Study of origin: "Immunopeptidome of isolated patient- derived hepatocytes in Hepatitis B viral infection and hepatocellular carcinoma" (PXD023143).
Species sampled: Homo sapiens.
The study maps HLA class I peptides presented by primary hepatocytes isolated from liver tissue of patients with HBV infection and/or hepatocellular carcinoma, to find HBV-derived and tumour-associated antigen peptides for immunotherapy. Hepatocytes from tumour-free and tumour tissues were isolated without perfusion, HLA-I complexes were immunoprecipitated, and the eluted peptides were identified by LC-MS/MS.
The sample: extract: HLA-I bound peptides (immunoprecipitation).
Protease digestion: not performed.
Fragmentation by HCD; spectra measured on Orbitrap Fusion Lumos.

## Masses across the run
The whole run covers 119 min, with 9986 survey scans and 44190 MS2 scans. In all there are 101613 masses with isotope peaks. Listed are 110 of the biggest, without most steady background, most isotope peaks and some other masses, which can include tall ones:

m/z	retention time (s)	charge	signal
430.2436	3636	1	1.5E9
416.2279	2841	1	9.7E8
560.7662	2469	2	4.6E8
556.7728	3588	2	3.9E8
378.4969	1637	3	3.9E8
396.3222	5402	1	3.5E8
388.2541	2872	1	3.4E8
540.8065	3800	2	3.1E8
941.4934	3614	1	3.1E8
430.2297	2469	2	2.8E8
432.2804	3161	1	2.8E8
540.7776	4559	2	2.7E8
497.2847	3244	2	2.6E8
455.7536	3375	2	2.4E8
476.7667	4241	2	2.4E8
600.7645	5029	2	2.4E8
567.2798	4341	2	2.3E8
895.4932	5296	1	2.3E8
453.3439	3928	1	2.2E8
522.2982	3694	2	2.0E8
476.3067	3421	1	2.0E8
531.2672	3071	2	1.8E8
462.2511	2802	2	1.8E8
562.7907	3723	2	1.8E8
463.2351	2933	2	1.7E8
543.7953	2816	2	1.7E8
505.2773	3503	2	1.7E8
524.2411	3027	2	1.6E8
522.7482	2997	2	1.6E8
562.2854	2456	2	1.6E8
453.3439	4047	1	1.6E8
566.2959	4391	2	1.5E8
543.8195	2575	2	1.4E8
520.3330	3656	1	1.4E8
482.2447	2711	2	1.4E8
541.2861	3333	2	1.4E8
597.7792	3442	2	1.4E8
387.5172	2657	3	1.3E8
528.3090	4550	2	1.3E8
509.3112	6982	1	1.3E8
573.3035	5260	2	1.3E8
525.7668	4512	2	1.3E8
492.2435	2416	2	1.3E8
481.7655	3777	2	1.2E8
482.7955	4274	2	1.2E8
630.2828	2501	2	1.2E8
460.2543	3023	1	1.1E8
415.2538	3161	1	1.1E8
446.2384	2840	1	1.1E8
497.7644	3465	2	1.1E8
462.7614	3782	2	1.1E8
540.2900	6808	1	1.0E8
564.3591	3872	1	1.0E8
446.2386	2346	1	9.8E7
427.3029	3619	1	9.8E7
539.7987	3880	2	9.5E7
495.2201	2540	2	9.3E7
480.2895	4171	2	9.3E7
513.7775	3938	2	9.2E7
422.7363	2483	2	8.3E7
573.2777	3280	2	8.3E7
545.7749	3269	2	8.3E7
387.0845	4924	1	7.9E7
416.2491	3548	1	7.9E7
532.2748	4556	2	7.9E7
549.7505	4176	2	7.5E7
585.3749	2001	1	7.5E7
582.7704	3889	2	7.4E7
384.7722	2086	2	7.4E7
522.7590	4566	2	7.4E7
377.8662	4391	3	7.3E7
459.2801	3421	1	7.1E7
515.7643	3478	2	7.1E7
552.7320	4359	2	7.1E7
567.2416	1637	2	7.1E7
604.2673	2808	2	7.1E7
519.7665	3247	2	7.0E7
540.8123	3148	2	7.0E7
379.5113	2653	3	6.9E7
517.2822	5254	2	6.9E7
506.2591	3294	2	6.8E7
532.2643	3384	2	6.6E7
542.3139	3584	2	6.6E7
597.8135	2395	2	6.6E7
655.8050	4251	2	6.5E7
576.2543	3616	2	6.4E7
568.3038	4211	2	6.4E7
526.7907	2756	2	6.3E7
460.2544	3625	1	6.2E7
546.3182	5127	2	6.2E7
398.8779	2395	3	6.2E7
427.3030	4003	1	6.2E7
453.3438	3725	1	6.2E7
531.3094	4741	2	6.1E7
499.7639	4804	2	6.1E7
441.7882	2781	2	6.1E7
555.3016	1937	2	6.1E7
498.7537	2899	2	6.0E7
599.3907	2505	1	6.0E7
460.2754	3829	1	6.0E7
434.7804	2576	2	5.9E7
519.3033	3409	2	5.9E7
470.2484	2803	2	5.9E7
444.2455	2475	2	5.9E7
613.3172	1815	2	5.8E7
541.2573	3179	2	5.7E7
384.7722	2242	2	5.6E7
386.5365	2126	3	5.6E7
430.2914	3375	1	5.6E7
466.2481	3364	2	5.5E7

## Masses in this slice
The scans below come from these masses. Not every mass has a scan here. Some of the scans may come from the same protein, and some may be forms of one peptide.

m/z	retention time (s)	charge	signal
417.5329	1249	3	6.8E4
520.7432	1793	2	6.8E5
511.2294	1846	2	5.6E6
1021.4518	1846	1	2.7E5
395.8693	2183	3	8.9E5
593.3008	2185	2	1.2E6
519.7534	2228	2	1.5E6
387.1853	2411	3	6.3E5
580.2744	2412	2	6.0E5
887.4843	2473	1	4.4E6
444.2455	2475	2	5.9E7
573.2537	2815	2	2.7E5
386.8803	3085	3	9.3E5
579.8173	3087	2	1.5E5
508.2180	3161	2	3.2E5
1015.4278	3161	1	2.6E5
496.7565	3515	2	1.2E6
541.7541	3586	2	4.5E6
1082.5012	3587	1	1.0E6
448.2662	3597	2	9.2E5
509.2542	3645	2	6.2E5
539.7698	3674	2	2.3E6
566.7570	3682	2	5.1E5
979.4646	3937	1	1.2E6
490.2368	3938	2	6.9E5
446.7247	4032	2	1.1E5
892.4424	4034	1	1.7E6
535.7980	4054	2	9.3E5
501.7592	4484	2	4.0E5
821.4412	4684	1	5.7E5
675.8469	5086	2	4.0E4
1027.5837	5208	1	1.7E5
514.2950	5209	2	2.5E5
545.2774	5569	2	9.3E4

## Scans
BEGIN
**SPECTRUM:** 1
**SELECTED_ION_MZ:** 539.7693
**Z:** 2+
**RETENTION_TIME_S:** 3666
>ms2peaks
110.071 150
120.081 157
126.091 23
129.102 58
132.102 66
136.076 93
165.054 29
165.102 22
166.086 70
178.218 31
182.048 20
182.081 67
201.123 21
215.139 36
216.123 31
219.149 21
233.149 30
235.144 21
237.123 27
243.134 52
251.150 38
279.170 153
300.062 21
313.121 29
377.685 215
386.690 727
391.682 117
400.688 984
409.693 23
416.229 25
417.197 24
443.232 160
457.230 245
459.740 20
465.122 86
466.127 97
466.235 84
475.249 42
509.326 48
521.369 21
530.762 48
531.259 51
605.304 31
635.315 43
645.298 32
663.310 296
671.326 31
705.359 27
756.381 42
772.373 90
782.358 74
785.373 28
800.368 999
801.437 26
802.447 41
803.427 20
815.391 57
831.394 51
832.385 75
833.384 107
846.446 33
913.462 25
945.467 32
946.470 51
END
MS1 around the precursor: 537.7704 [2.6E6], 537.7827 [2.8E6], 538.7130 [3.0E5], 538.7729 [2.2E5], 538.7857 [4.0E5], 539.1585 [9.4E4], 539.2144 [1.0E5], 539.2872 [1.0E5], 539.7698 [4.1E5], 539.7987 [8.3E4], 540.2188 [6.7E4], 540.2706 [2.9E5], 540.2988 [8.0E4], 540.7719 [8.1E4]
Assigned peaks: immonium H at 110.071, immonium F at 120.081, y1 at 166.086, internal HI at 251.150, y2 at 279.170, b6-H2O²⁺ at 391.682, b6²⁺ at 400.688, y3 at 416.229, b7²⁺ at 457.230, y7²⁺ at 475.249, precursor-H2O²⁺ at 530.762, precursor-NH3²⁺ at 531.259, a5 at 635.315, b5-H2O at 645.298, b5 at 663.310, a6 at 772.373, b6-H2O at 782.358, b6 at 800.368, y6-NH3 at 803.427
Top hit: EERTFHIF (prob. 99%)
From: Myosin-9 (MYH9, P35579)

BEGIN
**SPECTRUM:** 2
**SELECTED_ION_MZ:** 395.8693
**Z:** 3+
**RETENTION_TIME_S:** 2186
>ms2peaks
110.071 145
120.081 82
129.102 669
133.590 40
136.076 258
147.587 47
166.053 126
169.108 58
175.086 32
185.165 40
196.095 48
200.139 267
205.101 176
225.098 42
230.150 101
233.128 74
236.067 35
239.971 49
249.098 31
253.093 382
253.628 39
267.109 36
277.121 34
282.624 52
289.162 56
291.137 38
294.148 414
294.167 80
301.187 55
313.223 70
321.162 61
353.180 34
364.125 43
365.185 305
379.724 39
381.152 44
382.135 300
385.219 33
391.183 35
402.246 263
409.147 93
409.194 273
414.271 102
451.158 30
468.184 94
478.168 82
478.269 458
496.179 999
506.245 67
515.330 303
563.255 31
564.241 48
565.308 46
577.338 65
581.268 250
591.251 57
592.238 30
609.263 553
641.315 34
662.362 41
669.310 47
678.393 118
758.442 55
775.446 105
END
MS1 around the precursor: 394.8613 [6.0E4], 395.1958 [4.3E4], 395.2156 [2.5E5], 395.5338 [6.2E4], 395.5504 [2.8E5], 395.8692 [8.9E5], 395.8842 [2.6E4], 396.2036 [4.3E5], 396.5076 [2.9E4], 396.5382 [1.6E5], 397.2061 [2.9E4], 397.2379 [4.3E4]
Assigned peaks: immonium H at 110.071, y1 at 166.053, internal AK at 200.139, a2 at 225.098, y2-CH4SO at 230.150, internal HE-H2O at 249.098, b2 at 253.093, internal HE at 267.109, y2-NH3 at 277.121, y2 at 294.148, y3-CH4SO at 301.187, internal IAK at 313.223, b3-H2O at 364.125, y3 at 365.185, internal HEN at 381.152, b3 at 382.135, y4-CH4SO at 414.271, a4 at 468.184, b4-H2O at 478.168, y4 at 478.269, b4 at 496.179, y5 at 577.338, a5 at 581.268, b5-H2O at 591.251, b5-NH3 at 592.238, b5 at 609.263
Top hit: DHENIVIAKM(ox) (prob. 99%)
From: Protein disulfide-isomerase (P4HB, P07237)
Looks chimeric with: RHDPYINRI, 3+, precursor 395.22. Ions: b2 at 294.167, y3 at 402.246, b3 at 409.194, b4 at 506.245, y4 at 515.330, b5 at 669.310, y5 at 678.393, y6 at 775.446

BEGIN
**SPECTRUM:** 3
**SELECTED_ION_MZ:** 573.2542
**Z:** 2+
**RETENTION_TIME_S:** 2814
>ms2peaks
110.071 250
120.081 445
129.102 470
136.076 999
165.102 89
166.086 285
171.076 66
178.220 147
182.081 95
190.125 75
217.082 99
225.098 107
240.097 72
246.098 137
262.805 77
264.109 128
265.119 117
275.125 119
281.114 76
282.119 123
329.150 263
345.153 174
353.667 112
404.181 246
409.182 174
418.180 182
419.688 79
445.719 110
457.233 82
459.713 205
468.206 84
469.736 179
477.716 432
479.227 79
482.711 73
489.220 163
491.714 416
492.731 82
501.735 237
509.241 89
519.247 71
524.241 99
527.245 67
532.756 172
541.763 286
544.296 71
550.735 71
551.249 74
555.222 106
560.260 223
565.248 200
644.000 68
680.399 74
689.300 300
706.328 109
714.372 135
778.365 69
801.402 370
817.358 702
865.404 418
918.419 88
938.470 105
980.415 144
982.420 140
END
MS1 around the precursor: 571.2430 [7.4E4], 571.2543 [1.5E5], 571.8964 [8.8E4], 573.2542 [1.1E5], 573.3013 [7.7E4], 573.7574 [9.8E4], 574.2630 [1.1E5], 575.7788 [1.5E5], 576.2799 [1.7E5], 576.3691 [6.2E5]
Assigned peaks: immonium H at 110.071, immonium F at 120.081, immonium Y at 136.076, y1 at 166.086, b2 at 275.125, y2 at 329.150, b6²⁺ at 345.153, b7²⁺ at 409.182, b4 at 489.220, b5 at 560.260, b6 at 689.300, b7 at 817.358, b8 at 980.415
Top hit: HHDVAEQYF (prob. 99%)
From: Tetratricopeptide repeat protein 23 (TTC23, Q5W5X9)

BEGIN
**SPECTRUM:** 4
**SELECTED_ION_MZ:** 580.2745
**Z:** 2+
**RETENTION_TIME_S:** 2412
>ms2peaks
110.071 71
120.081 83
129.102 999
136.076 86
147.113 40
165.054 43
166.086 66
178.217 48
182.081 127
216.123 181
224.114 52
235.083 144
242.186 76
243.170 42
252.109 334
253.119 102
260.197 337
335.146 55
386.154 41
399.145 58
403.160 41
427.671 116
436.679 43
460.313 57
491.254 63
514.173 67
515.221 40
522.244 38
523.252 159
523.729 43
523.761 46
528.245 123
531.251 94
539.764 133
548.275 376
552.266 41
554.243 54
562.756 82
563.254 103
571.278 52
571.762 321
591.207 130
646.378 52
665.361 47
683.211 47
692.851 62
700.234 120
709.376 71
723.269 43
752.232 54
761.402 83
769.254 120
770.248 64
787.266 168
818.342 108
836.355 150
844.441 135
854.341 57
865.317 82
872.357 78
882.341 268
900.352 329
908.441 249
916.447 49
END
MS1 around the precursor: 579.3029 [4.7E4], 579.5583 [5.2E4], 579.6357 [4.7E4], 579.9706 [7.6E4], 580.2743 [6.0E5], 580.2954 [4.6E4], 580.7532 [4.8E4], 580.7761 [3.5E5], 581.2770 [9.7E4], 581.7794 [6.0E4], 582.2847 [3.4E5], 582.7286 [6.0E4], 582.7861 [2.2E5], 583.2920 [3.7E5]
Assigned peaks: immonium H at 110.071, a2 at 224.114, b2-NH3 at 235.083, y2-H2O at 242.186, y2-NH3 at 243.170, b2 at 252.109, y2 at 260.197, b3-CH4SO at 335.146, b3 at 399.145, y4 at 460.313, y9-CH4SO²⁺ at 491.254, b4 at 514.173, y9²⁺ at 523.252, precursor-CH4SO²⁺ at 548.275, precursor-NH3²⁺ at 571.762, y6 at 646.378, b6-NH3 at 683.211, b6 at 700.234, b7-CH4SO at 723.269, y7 at 761.402, b7-H2O at 769.254, b7-NH3 at 770.248, b7 at 787.266, b8-CH4SO at 836.355, y8-CH4SO at 844.441, a8 at 872.357, b8-H2O at 882.341, b8 at 900.352, y8 at 908.441
Top hit: NHM(ox)DGESLKL (prob. 99%)
From: MORC family CW-type zinc finger protein 3 (MORC3, Q14149)

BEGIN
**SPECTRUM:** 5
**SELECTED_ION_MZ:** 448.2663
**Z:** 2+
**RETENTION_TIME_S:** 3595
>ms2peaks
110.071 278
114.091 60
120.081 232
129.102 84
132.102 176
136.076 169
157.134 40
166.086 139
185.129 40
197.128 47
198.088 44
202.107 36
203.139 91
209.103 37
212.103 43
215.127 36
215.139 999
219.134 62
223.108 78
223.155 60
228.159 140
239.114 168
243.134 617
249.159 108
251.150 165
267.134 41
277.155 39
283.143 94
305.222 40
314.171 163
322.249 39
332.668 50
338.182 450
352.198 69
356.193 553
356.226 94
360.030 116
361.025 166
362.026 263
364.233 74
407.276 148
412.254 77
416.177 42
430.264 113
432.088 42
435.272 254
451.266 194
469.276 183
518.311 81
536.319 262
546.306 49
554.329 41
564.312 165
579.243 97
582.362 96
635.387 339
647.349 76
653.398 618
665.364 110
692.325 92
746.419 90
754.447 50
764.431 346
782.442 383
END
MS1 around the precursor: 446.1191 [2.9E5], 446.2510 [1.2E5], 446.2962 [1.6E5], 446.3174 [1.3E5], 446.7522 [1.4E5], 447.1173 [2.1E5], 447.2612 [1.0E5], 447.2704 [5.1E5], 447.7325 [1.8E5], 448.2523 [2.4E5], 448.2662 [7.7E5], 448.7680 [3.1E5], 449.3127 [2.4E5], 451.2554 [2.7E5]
Assigned peaks: immonium H at 110.071, y1-H2O at 114.091, y1 at 132.102, internal AI-CO at 157.134, internal AI at 185.129, a2 at 215.139, y2 at 219.134, internal LH-CO at 223.155, b2 at 243.134, internal LH at 251.150, b3 at 314.171, y3-H2O at 338.182, y3 at 356.193, internal ILH at 364.233, internal AILH at 435.272, y4-H2O at 451.266, y4 at 469.276, y5 at 582.362, y6-H2O at 635.387, y6 at 653.398, b7-H2O at 746.419, b7 at 764.431, y7 at 782.442
Top hit: LEAILHSL (prob. 95%)
From: Laminin subunit gamma-3 (LAMC3, Q9Y6N6)

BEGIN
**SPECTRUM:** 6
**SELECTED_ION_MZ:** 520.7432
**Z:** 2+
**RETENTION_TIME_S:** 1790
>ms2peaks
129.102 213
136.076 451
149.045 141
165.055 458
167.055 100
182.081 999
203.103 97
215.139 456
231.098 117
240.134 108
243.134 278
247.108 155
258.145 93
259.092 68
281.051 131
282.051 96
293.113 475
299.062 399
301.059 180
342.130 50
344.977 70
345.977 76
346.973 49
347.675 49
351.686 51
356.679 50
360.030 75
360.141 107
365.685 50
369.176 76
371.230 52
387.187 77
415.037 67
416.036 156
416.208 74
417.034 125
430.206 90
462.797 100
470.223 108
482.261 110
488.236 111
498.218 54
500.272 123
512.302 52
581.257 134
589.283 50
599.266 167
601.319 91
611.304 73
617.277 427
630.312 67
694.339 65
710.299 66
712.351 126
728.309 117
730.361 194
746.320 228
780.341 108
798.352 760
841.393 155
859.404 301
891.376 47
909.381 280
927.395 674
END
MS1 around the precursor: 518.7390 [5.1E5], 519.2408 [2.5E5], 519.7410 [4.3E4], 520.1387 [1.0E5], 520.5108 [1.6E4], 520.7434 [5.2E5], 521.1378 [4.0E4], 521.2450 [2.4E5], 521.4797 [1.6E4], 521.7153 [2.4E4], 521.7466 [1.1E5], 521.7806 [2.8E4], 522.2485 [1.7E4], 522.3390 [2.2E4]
Assigned peaks: immonium Y at 136.076, y1 at 182.081, internal ET-CO at 203.103, a2 at 215.139, internal ET at 231.098, internal EK-H2O at 240.134, b2 at 243.134, internal EK at 258.145, internal EE at 259.092, y2-H2O at 293.113, internal ETE-H2O at 342.130, b6-H2O²⁺ at 356.679, internal ETE at 360.141, b6²⁺ at 365.685, internal EKE-H2O at 369.176, b3 at 371.230, internal EKE at 387.187, b7²⁺ at 430.206, b4-H2O at 482.261, internal EKET at 488.236, b4 at 500.272, b5 at 601.319, b6-H2O at 712.351, b6 at 730.361, y6-H2O at 780.341, y6 at 798.352, b7-H2O at 841.393, b7 at 859.404, y7-H2O at 909.381, y7 at 927.395
Top hit: IEKETEEY (prob. 99%)
From: DDB1- and CUL4-associated factor 1 (DCAF1, Q9Y4B6)

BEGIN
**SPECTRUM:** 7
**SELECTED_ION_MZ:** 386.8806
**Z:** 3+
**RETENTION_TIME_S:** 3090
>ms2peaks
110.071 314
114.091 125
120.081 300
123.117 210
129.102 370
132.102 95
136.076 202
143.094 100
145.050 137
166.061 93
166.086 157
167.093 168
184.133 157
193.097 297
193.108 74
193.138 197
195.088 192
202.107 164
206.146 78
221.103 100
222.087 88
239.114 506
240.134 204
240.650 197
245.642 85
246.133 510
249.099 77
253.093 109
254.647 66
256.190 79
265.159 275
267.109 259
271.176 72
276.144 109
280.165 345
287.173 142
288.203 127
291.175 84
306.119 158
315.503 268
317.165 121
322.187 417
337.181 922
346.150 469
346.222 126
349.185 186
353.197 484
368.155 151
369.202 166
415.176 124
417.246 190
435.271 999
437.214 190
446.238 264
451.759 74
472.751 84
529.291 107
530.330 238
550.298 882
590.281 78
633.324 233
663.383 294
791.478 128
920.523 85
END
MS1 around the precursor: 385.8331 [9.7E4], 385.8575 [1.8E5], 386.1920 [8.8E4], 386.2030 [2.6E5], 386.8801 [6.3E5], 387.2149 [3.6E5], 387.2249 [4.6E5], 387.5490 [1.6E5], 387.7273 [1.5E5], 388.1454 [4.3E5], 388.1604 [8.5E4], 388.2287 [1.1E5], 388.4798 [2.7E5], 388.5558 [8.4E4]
Assigned peaks: immonium H at 110.071, y1-H2O at 114.091, immonium F at 120.081, y1 at 132.102, b2-H2O at 221.103, b2 at 239.114, y2-NH3 at 271.176, y2 at 288.203, y8³⁺ at 353.197, b3 at 368.155, y3 at 435.271, y7-H2O²⁺ at 451.759, y8²⁺ at 529.291, y4 at 550.298, y5 at 663.383, y6 at 791.478, y7 at 920.523
Top hit: THEKLDFRL (prob. 99%)
From: AP-3 complex subunit delta-1 (AP3D1, O14617)

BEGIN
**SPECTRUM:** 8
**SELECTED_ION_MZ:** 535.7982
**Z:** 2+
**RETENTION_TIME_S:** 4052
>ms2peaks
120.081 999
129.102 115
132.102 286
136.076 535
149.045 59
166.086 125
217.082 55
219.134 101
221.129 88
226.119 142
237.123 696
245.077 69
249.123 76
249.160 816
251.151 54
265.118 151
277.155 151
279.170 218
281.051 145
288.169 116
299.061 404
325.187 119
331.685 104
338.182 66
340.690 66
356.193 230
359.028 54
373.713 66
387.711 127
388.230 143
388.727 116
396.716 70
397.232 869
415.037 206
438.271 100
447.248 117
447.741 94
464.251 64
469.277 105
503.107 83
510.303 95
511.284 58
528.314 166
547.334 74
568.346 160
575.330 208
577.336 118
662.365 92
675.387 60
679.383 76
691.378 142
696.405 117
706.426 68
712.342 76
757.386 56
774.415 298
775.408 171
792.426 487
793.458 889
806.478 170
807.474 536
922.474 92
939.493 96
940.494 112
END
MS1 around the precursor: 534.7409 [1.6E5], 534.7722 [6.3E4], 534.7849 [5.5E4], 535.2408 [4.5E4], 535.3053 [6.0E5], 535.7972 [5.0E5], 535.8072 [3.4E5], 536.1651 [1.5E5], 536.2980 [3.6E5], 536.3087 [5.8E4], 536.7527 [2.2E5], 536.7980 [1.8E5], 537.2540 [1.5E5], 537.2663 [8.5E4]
Assigned peaks: immonium F at 120.081, y1 at 132.102, immonium Y at 136.076, a2 at 237.123, b2 at 265.118, y2 at 279.170, b7-H2O²⁺ at 387.711, b7²⁺ at 396.716, b4 at 464.251, b5 at 577.336, b6 at 691.378, b7-H2O at 774.415, b7 at 792.426, y7 at 806.478, b8-NH3 at 922.474, b8 at 939.493, b8 M+1 at 940.494
Top hit: TYKALNTFI (prob. 99%)
From: Putative lipid scramblase CLPTM1 (CLPTM1, O96005)
Looks chimeric with: IYPQVLHSL, 2+, precursor 535.31. Ions: y2 at 219.134, b2 at 277.155, y3 at 356.193, y4 at 469.277, y5 at 568.346, y6 at 696.405, y7 at 793.458

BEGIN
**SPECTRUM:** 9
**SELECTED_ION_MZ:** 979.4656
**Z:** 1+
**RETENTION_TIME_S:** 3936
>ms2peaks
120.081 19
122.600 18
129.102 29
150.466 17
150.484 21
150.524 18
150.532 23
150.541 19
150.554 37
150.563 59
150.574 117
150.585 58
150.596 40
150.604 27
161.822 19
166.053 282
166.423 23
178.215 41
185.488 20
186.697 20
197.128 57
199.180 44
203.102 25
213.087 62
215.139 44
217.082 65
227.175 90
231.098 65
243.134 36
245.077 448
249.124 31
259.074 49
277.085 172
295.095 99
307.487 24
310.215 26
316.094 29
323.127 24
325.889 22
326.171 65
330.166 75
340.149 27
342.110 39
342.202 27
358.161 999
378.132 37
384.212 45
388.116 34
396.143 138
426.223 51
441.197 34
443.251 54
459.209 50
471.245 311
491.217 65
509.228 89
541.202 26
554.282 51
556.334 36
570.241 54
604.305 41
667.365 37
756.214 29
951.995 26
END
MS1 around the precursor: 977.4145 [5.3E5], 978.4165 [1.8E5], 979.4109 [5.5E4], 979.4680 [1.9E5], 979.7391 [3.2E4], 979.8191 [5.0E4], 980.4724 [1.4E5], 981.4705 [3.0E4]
Assigned peaks: y1 at 166.053, internal LT-H2O at 197.128, internal LL-CO at 199.180, internal LT at 215.139, a2 at 217.082, internal LL at 227.175, y2-CH4SO at 231.098, internal EL at 243.134, b2 at 245.077, y2-H2O at 277.085, y2 at 295.095, a3 at 330.166, b3 at 358.161, y3-H2O at 378.132, y3 at 396.143, a4 at 443.251, b4 at 471.245, y4-H2O at 491.217, y4 at 509.228, y5-H2O at 604.305, b6-H2O at 667.365
Top hit: DELLLTEM(ox) (prob. 99%)
From: Exosome RNA helicase MTR4 (MTREX, P42285)

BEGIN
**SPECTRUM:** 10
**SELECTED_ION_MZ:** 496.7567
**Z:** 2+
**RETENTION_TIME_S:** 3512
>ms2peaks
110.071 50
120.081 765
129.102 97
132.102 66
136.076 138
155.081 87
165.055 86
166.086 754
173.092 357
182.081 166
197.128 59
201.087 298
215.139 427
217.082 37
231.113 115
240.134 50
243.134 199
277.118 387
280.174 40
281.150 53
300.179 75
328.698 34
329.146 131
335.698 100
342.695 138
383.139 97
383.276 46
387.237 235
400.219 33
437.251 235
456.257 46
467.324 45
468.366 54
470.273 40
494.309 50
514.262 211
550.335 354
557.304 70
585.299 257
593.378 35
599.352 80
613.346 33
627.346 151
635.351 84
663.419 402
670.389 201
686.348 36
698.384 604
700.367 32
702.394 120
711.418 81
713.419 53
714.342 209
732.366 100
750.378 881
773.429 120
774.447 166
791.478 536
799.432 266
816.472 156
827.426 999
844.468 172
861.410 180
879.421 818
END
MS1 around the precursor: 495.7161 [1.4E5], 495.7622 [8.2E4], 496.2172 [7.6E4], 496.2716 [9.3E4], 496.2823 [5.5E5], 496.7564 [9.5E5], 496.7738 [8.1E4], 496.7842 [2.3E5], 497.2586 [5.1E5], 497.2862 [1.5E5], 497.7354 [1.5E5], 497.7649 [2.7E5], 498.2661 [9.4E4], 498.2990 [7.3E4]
Assigned peaks: immonium F at 120.081, y1 at 166.086, a2 at 215.139, b2 at 243.134, y2-H2O at 277.118, internal DRIA at 456.257, internal RIAE at 470.273, b4 at 514.262, a5 at 599.352, b5 at 627.346, y5 at 635.351, a6 at 670.389, b6 at 698.384, y6-H2O at 732.366, y6 at 750.378, a7 at 799.432, b7 at 827.426, y7-H2O at 861.410, y7 at 879.421
Top hit: LEDRIAEF (prob. 65%) / LEDRLAEF (prob. 30%)
Mass alone cannot separate the I and L versions.
From: Myosin-9 (MYH9, P35579) (or a close relative)
Looks chimeric with: AEQLIRVY, 2+, precursor 496.28. Ions: y1 at 182.081, b2 at 201.087, y2 at 281.150, b3 at 329.146, y3 at 437.251, y4 at 550.335, y5 at 663.419, b6 at 711.418, y6 at 791.478

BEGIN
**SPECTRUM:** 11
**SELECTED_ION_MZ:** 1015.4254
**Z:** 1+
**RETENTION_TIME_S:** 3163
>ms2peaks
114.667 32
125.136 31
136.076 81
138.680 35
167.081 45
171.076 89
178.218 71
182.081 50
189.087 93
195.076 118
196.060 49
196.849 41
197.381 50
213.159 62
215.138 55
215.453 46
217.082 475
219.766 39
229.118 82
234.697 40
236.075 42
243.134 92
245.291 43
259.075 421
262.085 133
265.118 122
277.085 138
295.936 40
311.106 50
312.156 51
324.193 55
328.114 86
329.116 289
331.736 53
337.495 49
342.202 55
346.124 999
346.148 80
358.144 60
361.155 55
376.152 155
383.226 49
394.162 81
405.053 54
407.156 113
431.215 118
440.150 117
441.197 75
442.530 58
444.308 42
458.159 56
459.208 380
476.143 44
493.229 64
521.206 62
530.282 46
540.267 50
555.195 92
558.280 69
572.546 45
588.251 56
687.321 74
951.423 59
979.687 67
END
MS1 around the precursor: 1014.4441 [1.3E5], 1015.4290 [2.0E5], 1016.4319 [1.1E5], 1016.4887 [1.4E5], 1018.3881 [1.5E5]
Assigned peaks: immonium Y at 136.076, y1 at 182.081, a2 at 189.087, internal IV at 213.159, internal EI-CO at 215.138, b2 at 217.082, internal VE at 229.118, internal EI at 243.134, internal EM(ox)-H2O at 259.075, y2-CH4SO at 265.118, internal EM(ox) at 277.085, y2-H2O at 311.106, internal EIV-H2O at 324.193, y2 at 329.116, internal EIV at 342.202, b3 at 346.124, internal VEM(ox)-H2O at 358.144, internal VEM(ox) at 376.152, y3-CH4SO at 394.162, a4 at 431.215, y3-H2O at 440.150, b4-H2O at 441.197, y3 at 458.159, b4 at 459.208, y4-CH4SO at 493.229, a5 at 530.282, b5-H2O at 540.267, b5 at 558.280, b6 at 687.321
Top hit: SEEIVEM(ox)Y (prob. 99%)
From: Myosin-9 (MYH9, P35579)

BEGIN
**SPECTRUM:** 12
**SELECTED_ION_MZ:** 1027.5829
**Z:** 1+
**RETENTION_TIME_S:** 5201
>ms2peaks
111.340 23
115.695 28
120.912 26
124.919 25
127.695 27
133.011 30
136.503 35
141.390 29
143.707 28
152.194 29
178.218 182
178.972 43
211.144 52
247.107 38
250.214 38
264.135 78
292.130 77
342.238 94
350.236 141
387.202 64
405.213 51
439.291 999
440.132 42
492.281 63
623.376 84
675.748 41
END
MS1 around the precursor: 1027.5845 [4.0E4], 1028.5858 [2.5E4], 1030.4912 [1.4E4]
Assigned peaks: internal LP at 211.144, a2 at 264.135, b2 at 292.130, y3 at 342.238, b3 at 405.213, y4 at 439.291, internal PSPPL at 492.281, y6 at 623.376
Top hit: QYLPSPPLL (prob. 95%)
From: G protein-activated inward rectifier potassium channel 4 (KCNJ5, P48544)

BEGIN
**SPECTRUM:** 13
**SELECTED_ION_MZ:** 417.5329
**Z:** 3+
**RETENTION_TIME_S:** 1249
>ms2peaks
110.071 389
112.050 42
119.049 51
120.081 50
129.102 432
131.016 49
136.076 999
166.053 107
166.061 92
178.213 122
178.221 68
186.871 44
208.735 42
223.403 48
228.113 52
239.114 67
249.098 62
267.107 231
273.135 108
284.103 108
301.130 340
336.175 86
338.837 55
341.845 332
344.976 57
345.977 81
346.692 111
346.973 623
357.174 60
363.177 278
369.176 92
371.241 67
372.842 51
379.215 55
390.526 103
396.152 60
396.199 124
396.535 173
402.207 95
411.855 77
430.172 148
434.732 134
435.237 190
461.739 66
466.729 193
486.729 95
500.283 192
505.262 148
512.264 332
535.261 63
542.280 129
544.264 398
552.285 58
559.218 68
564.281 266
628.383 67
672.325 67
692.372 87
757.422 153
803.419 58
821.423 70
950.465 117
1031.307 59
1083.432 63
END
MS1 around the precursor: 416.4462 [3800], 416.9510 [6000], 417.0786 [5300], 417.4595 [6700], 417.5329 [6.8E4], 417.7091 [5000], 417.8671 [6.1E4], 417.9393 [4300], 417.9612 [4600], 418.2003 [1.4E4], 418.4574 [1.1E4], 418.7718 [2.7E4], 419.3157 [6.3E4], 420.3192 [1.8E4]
Assigned peaks: immonium H at 110.071, immonium Y at 136.076, y1 at 166.053, internal HE-CO at 239.114, internal HE-H2O at 249.098, internal HE at 267.107, a2 at 273.135, b2 at 301.130, y5²⁺ at 346.692, y8³⁺ at 363.177, y3-CH4SO at 371.241, internal HEE at 396.152, precursor-CH4SO³⁺ at 396.199, precursor-CH4SO³⁺ M+1 at 396.535, y6-H2O²⁺ at 402.207, precursor-NH3³⁺ at 411.855, b3 at 430.172, y3 at 435.237, y7-H2O²⁺ at 466.729, b7²⁺ at 486.729, y4-CH4SO at 500.283, y8-CH4SO²⁺ at 512.264, y8-H2O²⁺ at 535.261, y8²⁺ at 544.264, b4 at 559.218, y4 at 564.281, y5 at 692.372, y6-CH4SO at 757.422, y6-H2O at 803.419, y6 at 821.423, y7 at 950.465
Top hit: YHEEKERLM(ox) (prob. 99%)
From: Splicing factor 3A subunit 3 (SF3A3, Q12874)

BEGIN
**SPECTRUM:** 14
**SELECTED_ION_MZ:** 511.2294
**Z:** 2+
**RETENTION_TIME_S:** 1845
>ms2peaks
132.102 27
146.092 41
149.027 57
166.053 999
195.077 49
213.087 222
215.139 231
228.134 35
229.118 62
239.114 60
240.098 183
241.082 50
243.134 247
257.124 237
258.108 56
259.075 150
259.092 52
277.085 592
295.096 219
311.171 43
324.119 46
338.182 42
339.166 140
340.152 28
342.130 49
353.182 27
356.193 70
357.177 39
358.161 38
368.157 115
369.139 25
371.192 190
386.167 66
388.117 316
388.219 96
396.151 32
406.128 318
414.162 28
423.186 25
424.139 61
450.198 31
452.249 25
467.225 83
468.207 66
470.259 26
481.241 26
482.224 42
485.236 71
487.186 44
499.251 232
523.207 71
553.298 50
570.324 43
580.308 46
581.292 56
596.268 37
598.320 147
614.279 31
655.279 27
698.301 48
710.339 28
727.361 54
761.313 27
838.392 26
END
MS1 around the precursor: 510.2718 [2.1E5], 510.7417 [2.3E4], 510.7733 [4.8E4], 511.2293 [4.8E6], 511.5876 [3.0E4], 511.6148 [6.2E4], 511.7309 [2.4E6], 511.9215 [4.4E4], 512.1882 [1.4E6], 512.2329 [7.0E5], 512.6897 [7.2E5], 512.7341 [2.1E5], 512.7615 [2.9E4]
Assigned peaks: y1 at 166.053, a2 at 215.139, internal QV at 228.134, internal VE at 229.118, internal EQ-H2O at 240.098, internal EE-H2O at 241.082, b2 at 243.134, internal QQ at 257.124, internal EQ at 258.108, internal EE at 259.092, y2-H2O at 277.085, y2 at 295.096, internal QVE-H2O at 339.166, internal VEE-H2O at 340.152, b3-H2O at 353.182, internal QQV at 356.193, internal QVE at 357.177, internal VEE at 358.161, internal EQQ-H2O at 368.157, b3 at 371.192, internal EQQ at 386.167, y3-H2O at 406.128, y3 at 424.139, b4-H2O at 481.241, b4-NH3 at 482.224, internal EQQV at 485.236, b4 at 499.251, y4 at 523.207, a5 at 570.324, b5-H2O at 580.308, b5-NH3 at 581.292, b5 at 598.320, b6-NH3 at 710.339, b6 at 727.361, y6-H2O at 761.313, b7-H2O at 838.392
Top hit: LEQQVEEM(ox) (prob. 99%)
From: Myosin-9 (MYH9, P35579) (or a close relative)

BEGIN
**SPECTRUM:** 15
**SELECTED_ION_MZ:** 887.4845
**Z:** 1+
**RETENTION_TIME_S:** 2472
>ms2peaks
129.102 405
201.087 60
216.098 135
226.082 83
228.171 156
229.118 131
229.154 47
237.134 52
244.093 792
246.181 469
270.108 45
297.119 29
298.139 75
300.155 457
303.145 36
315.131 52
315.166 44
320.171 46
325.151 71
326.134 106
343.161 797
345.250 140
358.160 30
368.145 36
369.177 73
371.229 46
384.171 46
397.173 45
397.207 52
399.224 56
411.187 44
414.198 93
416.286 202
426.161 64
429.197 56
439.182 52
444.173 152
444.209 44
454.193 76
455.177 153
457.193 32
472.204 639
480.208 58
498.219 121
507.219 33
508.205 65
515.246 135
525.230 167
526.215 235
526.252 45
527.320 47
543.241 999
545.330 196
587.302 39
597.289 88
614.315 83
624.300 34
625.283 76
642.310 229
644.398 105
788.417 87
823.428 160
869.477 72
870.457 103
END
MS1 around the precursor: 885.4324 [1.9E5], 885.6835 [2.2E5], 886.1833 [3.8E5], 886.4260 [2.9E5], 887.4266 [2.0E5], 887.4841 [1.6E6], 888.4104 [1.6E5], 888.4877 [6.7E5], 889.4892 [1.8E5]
Assigned peaks: internal EA at 201.087, a2 at 216.098, y2-H2O at 228.171, internal EV at 229.118, b2 at 244.093, y2 at 246.181, internal VEA at 300.155, a3 at 315.166, b3 at 343.161, y3 at 345.250, internal EVE at 358.160, internal VEAV at 399.224, y4 at 416.286, internal EVEA at 429.197, a4 at 444.209, b4-H2O at 454.193, b4-NH3 at 455.177, b4 at 472.204, a5 at 515.246, b5-H2O at 525.230, b5-NH3 at 526.215, y5-H2O at 527.320, b5 at 543.241, y5 at 545.330, a6 at 614.315, b6-H2O at 624.300, b6-NH3 at 625.283, b6 at 642.310, y6 at 644.398, precursor-H2O at 869.477, precursor-NH3 at 870.457
Top hit: NEVEAVKV (prob. 99%)
From: Protein disulfide-isomerase (P4HB, P07237)

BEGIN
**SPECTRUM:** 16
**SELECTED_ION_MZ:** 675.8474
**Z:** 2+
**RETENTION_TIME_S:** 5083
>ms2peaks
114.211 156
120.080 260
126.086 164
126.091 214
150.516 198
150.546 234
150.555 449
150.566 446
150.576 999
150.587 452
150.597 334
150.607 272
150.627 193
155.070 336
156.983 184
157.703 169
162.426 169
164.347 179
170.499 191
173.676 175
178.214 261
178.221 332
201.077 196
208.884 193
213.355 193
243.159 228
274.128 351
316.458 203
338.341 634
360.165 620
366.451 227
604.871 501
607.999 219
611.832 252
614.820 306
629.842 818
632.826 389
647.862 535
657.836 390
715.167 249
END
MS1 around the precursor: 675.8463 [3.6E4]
Assigned peaks: -
Top hit: no reliable match

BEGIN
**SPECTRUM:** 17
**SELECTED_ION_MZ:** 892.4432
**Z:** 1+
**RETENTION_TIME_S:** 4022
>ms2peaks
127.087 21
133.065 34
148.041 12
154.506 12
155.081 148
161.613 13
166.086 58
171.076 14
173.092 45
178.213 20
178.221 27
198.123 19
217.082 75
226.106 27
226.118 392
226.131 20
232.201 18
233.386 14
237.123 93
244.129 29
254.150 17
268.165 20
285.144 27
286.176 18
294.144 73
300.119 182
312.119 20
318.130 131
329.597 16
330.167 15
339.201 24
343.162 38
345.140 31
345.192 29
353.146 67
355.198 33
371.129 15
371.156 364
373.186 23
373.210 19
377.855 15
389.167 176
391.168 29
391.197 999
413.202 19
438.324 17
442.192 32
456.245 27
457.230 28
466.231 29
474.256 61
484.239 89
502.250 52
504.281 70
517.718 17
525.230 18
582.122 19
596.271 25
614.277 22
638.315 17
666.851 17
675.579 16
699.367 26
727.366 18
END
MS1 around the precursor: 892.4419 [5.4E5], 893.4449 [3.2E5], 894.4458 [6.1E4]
Assigned peaks: internal PG-CO at 127.087, internal PG at 155.081, y1 at 166.086, internal TA at 173.092, b2 at 217.082, internal PGA at 226.118, y2 at 237.123, internal LPG at 268.165, internal TAL at 286.176, y3 at 294.144, b3 at 318.130, internal ALPG at 339.201, b4-H2O at 371.156, y4-H2O at 373.186, b4 at 389.167, y4 at 391.197, a5 at 474.256, b5-H2O at 484.239, b5 at 502.250, y5 at 504.281, b7-H2O at 638.315, a8 at 699.367, b8 at 727.366
Top hit: SETALPGAF (prob. 99%)
From: Myosin-9 (MYH9, P35579)

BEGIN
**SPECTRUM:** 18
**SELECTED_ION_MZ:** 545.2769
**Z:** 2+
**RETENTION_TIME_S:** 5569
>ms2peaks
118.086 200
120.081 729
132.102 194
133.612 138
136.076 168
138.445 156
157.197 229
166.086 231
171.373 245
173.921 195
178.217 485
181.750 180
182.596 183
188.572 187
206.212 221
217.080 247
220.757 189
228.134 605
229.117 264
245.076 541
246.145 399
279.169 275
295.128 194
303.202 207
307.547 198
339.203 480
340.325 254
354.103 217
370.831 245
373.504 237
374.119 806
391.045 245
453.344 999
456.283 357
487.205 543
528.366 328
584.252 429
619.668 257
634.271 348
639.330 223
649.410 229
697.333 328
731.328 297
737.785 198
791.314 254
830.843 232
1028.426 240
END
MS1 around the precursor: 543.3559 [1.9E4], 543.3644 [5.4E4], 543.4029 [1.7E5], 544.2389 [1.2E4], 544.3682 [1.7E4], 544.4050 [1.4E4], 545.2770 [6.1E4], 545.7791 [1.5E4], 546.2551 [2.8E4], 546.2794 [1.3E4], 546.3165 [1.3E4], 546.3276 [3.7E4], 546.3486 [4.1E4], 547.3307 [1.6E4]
Assigned peaks: y1 at 118.086, immonium F at 120.081, a2 at 217.080, y2-H2O at 228.134, y2-NH3 at 229.117, b2 at 245.076, y2 at 246.145, internal PLQ at 339.203, b3 at 374.119, y4 at 456.283, b4 at 487.205, b5 at 634.271, b6 at 731.328
Top hit: DEELFPLQV (prob. 99%)
From: WASH complex subunit 4 (WASHC4, Q2M389)

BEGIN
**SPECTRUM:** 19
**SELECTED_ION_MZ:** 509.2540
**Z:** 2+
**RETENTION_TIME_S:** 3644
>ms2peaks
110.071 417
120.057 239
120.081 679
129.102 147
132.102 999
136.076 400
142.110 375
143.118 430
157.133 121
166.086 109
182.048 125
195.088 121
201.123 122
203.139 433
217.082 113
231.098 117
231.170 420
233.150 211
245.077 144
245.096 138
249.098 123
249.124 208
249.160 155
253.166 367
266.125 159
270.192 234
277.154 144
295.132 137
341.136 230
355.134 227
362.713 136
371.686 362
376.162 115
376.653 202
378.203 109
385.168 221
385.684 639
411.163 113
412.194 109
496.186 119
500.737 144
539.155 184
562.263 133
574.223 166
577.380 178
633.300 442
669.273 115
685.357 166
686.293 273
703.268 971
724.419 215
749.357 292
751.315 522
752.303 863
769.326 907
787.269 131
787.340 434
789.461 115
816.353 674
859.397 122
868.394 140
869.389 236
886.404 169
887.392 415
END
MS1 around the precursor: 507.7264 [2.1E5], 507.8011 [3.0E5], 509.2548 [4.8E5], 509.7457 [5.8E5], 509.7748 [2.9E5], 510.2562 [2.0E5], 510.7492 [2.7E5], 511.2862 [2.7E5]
Assigned peaks: immonium H at 110.071, immonium F at 120.081, y1 at 132.102, y2 at 231.170, b2-NH3 at 249.098, b2 at 266.125, b7-H2O²⁺ at 385.168, precursor-NH3²⁺ at 500.737, b6 at 686.293, b7-H2O at 769.326, b7 at 787.340, b8-H2O at 868.394, b8 at 886.404
Top hit: QHGDTFTVL (prob. 95%)
From: Cytochrome P450 7B1 (CYP7B1, O75881)
Looks chimeric with: GHSEYELAI, 2+, precursor 509.75. Ions: b2 at 195.088, y2 at 203.139, b4 at 411.163, b5 at 574.223, b6 at 703.268, b7 at 816.353, b8 at 887.392

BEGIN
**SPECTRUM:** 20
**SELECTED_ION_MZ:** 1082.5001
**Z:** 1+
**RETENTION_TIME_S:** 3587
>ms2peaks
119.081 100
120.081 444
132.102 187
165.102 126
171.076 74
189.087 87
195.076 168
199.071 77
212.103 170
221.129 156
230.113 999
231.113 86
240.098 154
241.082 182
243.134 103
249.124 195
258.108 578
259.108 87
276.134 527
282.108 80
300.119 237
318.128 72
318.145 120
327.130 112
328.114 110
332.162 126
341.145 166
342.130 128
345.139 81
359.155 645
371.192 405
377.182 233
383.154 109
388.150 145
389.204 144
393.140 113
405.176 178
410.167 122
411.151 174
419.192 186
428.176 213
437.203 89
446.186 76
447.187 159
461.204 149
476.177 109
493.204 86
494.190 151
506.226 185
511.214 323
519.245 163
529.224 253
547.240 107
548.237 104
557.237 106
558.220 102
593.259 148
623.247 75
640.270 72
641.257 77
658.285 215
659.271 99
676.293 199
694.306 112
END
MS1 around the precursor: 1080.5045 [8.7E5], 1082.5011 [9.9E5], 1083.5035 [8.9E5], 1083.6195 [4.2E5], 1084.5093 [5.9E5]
Assigned peaks: immonium F at 120.081, y1 at 132.102, b2 at 230.113, y2-H2O at 243.134, internal EST-H2O at 300.119, internal EST at 318.128, internal QES-H2O at 327.130, internal QES at 345.139, b3 at 359.155, y3-H2O at 371.192, internal TFQ at 377.182, y3 at 389.204, internal FQE at 405.176, b4-H2O at 428.176, b4 at 446.186, internal TFQE at 506.226, y4-NH3 at 519.245, b5-H2O at 529.224, b5 at 547.240, b6-H2O at 676.293, b6 at 694.306
Top hit: TQESTFQEL (prob. 99%)
From: Ribosome biogenesis protein NOP53 (NOP53, Q9NZM5)

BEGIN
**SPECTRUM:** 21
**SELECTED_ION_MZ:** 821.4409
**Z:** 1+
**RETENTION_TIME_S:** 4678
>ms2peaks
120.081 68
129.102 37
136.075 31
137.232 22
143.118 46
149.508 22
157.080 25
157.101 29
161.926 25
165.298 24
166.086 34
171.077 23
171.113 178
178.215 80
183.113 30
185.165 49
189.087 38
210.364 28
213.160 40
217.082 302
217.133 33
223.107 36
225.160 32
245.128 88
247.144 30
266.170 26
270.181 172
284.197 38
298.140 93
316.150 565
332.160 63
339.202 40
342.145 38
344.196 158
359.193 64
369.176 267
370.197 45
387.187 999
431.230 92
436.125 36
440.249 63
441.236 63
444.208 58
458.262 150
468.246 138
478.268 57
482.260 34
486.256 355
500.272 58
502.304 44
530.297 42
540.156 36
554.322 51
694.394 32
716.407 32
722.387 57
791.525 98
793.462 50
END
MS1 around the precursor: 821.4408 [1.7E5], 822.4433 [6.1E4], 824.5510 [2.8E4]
Assigned peaks: immonium F at 120.081, internal VA-CO at 143.118, y1 at 166.086, internal VA at 171.113, internal VI-CO at 185.165, a2 at 189.087, internal VI at 213.160, b2 at 217.082, y2 at 223.107, internal VAV at 270.181, internal AVI at 284.197, b3 at 316.150, a4 at 359.193, b4-H2O at 369.176, b4 at 387.187, a5 at 458.262, b5-H2O at 468.246, b5 at 486.256
Top hit: SEVAVIGF (prob. 99%)
From: Protein disulfide-isomerase (P4HB, P07237)

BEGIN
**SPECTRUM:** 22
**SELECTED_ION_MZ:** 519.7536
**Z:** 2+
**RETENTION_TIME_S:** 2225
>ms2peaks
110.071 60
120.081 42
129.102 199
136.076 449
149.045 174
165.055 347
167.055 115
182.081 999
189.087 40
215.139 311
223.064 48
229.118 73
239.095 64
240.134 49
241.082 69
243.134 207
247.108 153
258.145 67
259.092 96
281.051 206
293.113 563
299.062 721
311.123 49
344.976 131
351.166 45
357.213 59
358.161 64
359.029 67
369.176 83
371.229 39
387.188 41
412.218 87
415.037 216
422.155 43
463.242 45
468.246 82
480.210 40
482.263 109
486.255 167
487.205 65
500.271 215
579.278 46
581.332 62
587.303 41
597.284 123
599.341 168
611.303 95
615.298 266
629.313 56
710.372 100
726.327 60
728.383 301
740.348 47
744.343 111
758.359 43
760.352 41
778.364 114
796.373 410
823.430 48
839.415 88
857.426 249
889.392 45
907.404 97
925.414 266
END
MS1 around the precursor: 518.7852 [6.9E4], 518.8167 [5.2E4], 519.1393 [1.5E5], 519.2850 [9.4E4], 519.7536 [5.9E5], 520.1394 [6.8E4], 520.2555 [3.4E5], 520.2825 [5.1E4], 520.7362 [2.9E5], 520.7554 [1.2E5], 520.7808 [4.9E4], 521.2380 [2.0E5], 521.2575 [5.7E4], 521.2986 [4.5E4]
Assigned peaks: immonium Y at 136.076, y1 at 182.081, a2 at 215.139, internal EV at 229.118, internal EK-H2O at 240.134, internal EE-H2O at 241.082, b2 at 243.134, internal EK at 258.145, internal EE at 259.092, y2-H2O at 293.113, y2 at 311.123, internal KEV at 357.213, internal EVE at 358.161, internal EKE-H2O at 369.176, b3 at 371.229, internal EKE at 387.188, y3-H2O at 422.155, b4-H2O at 482.263, internal EKEV at 486.255, internal EVEE at 487.205, b4 at 500.271, b5-H2O at 581.332, b5 at 599.341, b6-H2O at 710.372, b6 at 728.383, y6-H2O at 778.364, y6 at 796.373, b7-H2O at 839.415, b7 at 857.426, y7-H2O at 907.404, y7 at 925.414
Top hit: LEKEVEEY (prob. 60%) / IEKEVEEY (prob. 35%)
Mass alone cannot separate the I and L versions.
From: Dynamin-2 (DNM2, P50570) (or a close relative)

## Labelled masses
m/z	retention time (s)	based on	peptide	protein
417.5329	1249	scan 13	YHEEKERLM(ox)	SF3A3
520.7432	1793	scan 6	IEKETEEY	DCAF1
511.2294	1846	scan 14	LEQQVEEM(ox)	MYH9 (or a close relative)
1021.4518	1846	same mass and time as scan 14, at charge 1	LEQQVEEM(ox)	MYH9 (or a close relative)
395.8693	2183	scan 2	DHENIVIAKM(ox)	P4HB
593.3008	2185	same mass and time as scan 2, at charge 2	DHENIVIAKM(ox)	P4HB
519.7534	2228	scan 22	LEKEVEEY (I or L uncertain)	DNM2 (or a close relative)
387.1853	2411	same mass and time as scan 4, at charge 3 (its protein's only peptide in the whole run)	NHM(ox)DGESLKL	MORC3 (rests on one peptide)
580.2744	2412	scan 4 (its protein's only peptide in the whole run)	NHM(ox)DGESLKL	MORC3 (rests on one peptide)
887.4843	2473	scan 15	NEVEAVKV	P4HB
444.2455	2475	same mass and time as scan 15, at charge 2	NEVEAVKV	P4HB
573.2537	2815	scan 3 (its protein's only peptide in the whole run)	HHDVAEQYF	TTC23 (rests on one peptide)
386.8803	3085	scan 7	THEKLDFRL	AP3D1
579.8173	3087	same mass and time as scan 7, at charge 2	THEKLDFRL	AP3D1
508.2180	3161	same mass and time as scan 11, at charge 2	SEEIVEM(ox)Y	MYH9
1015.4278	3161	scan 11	SEEIVEM(ox)Y	MYH9
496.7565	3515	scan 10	LEDRIAEF (I or L uncertain)	MYH9 (or a close relative)
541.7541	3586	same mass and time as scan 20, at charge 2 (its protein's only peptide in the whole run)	TQESTFQEL	NOP53 (rests on one peptide)
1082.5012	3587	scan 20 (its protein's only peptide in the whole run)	TQESTFQEL	NOP53 (rests on one peptide)
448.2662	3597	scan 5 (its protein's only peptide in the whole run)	LEAILHSL	LAMC3 (rests on one peptide)
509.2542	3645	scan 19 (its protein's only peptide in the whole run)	QHGDTFTVL	CYP7B1 (rests on one peptide)
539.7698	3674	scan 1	EERTFHIF	MYH9
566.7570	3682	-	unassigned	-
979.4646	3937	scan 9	DELLLTEM(ox)	MTREX
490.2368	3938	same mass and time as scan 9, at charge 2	DELLLTEM(ox)	MTREX
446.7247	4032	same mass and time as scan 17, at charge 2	SETALPGAF	MYH9
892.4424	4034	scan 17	SETALPGAF	MYH9
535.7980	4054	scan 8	TYKALNTFI	CLPTM1
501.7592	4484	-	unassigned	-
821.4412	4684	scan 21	SEVAVIGF	P4HB
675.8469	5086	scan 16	unassigned	-
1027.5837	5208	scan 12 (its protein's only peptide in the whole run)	QYLPSPPLL	KCNJ5 (rests on one peptide)
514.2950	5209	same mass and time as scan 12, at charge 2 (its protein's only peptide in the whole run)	QYLPSPPLL	KCNJ5 (rests on one peptide)
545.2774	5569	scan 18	DEELFPLQV	WASHC4

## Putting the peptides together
- Scans 1, 10, 11, 14 and 17: 5 peptides of Myosin-9 (MYH9, P35579). These scans cover residues 131-138, 270-277, 628-636, 997-1004 and 1530-1537 of its 1960 residues. 2 of the peptides could also come from a close relative.
- Scans 2, 15 and 21: 3 peptides of Protein disulfide-isomerase (P4HB, P07237). These scans cover residues 153-160, 416-425 and 430-437 of its 508 residues.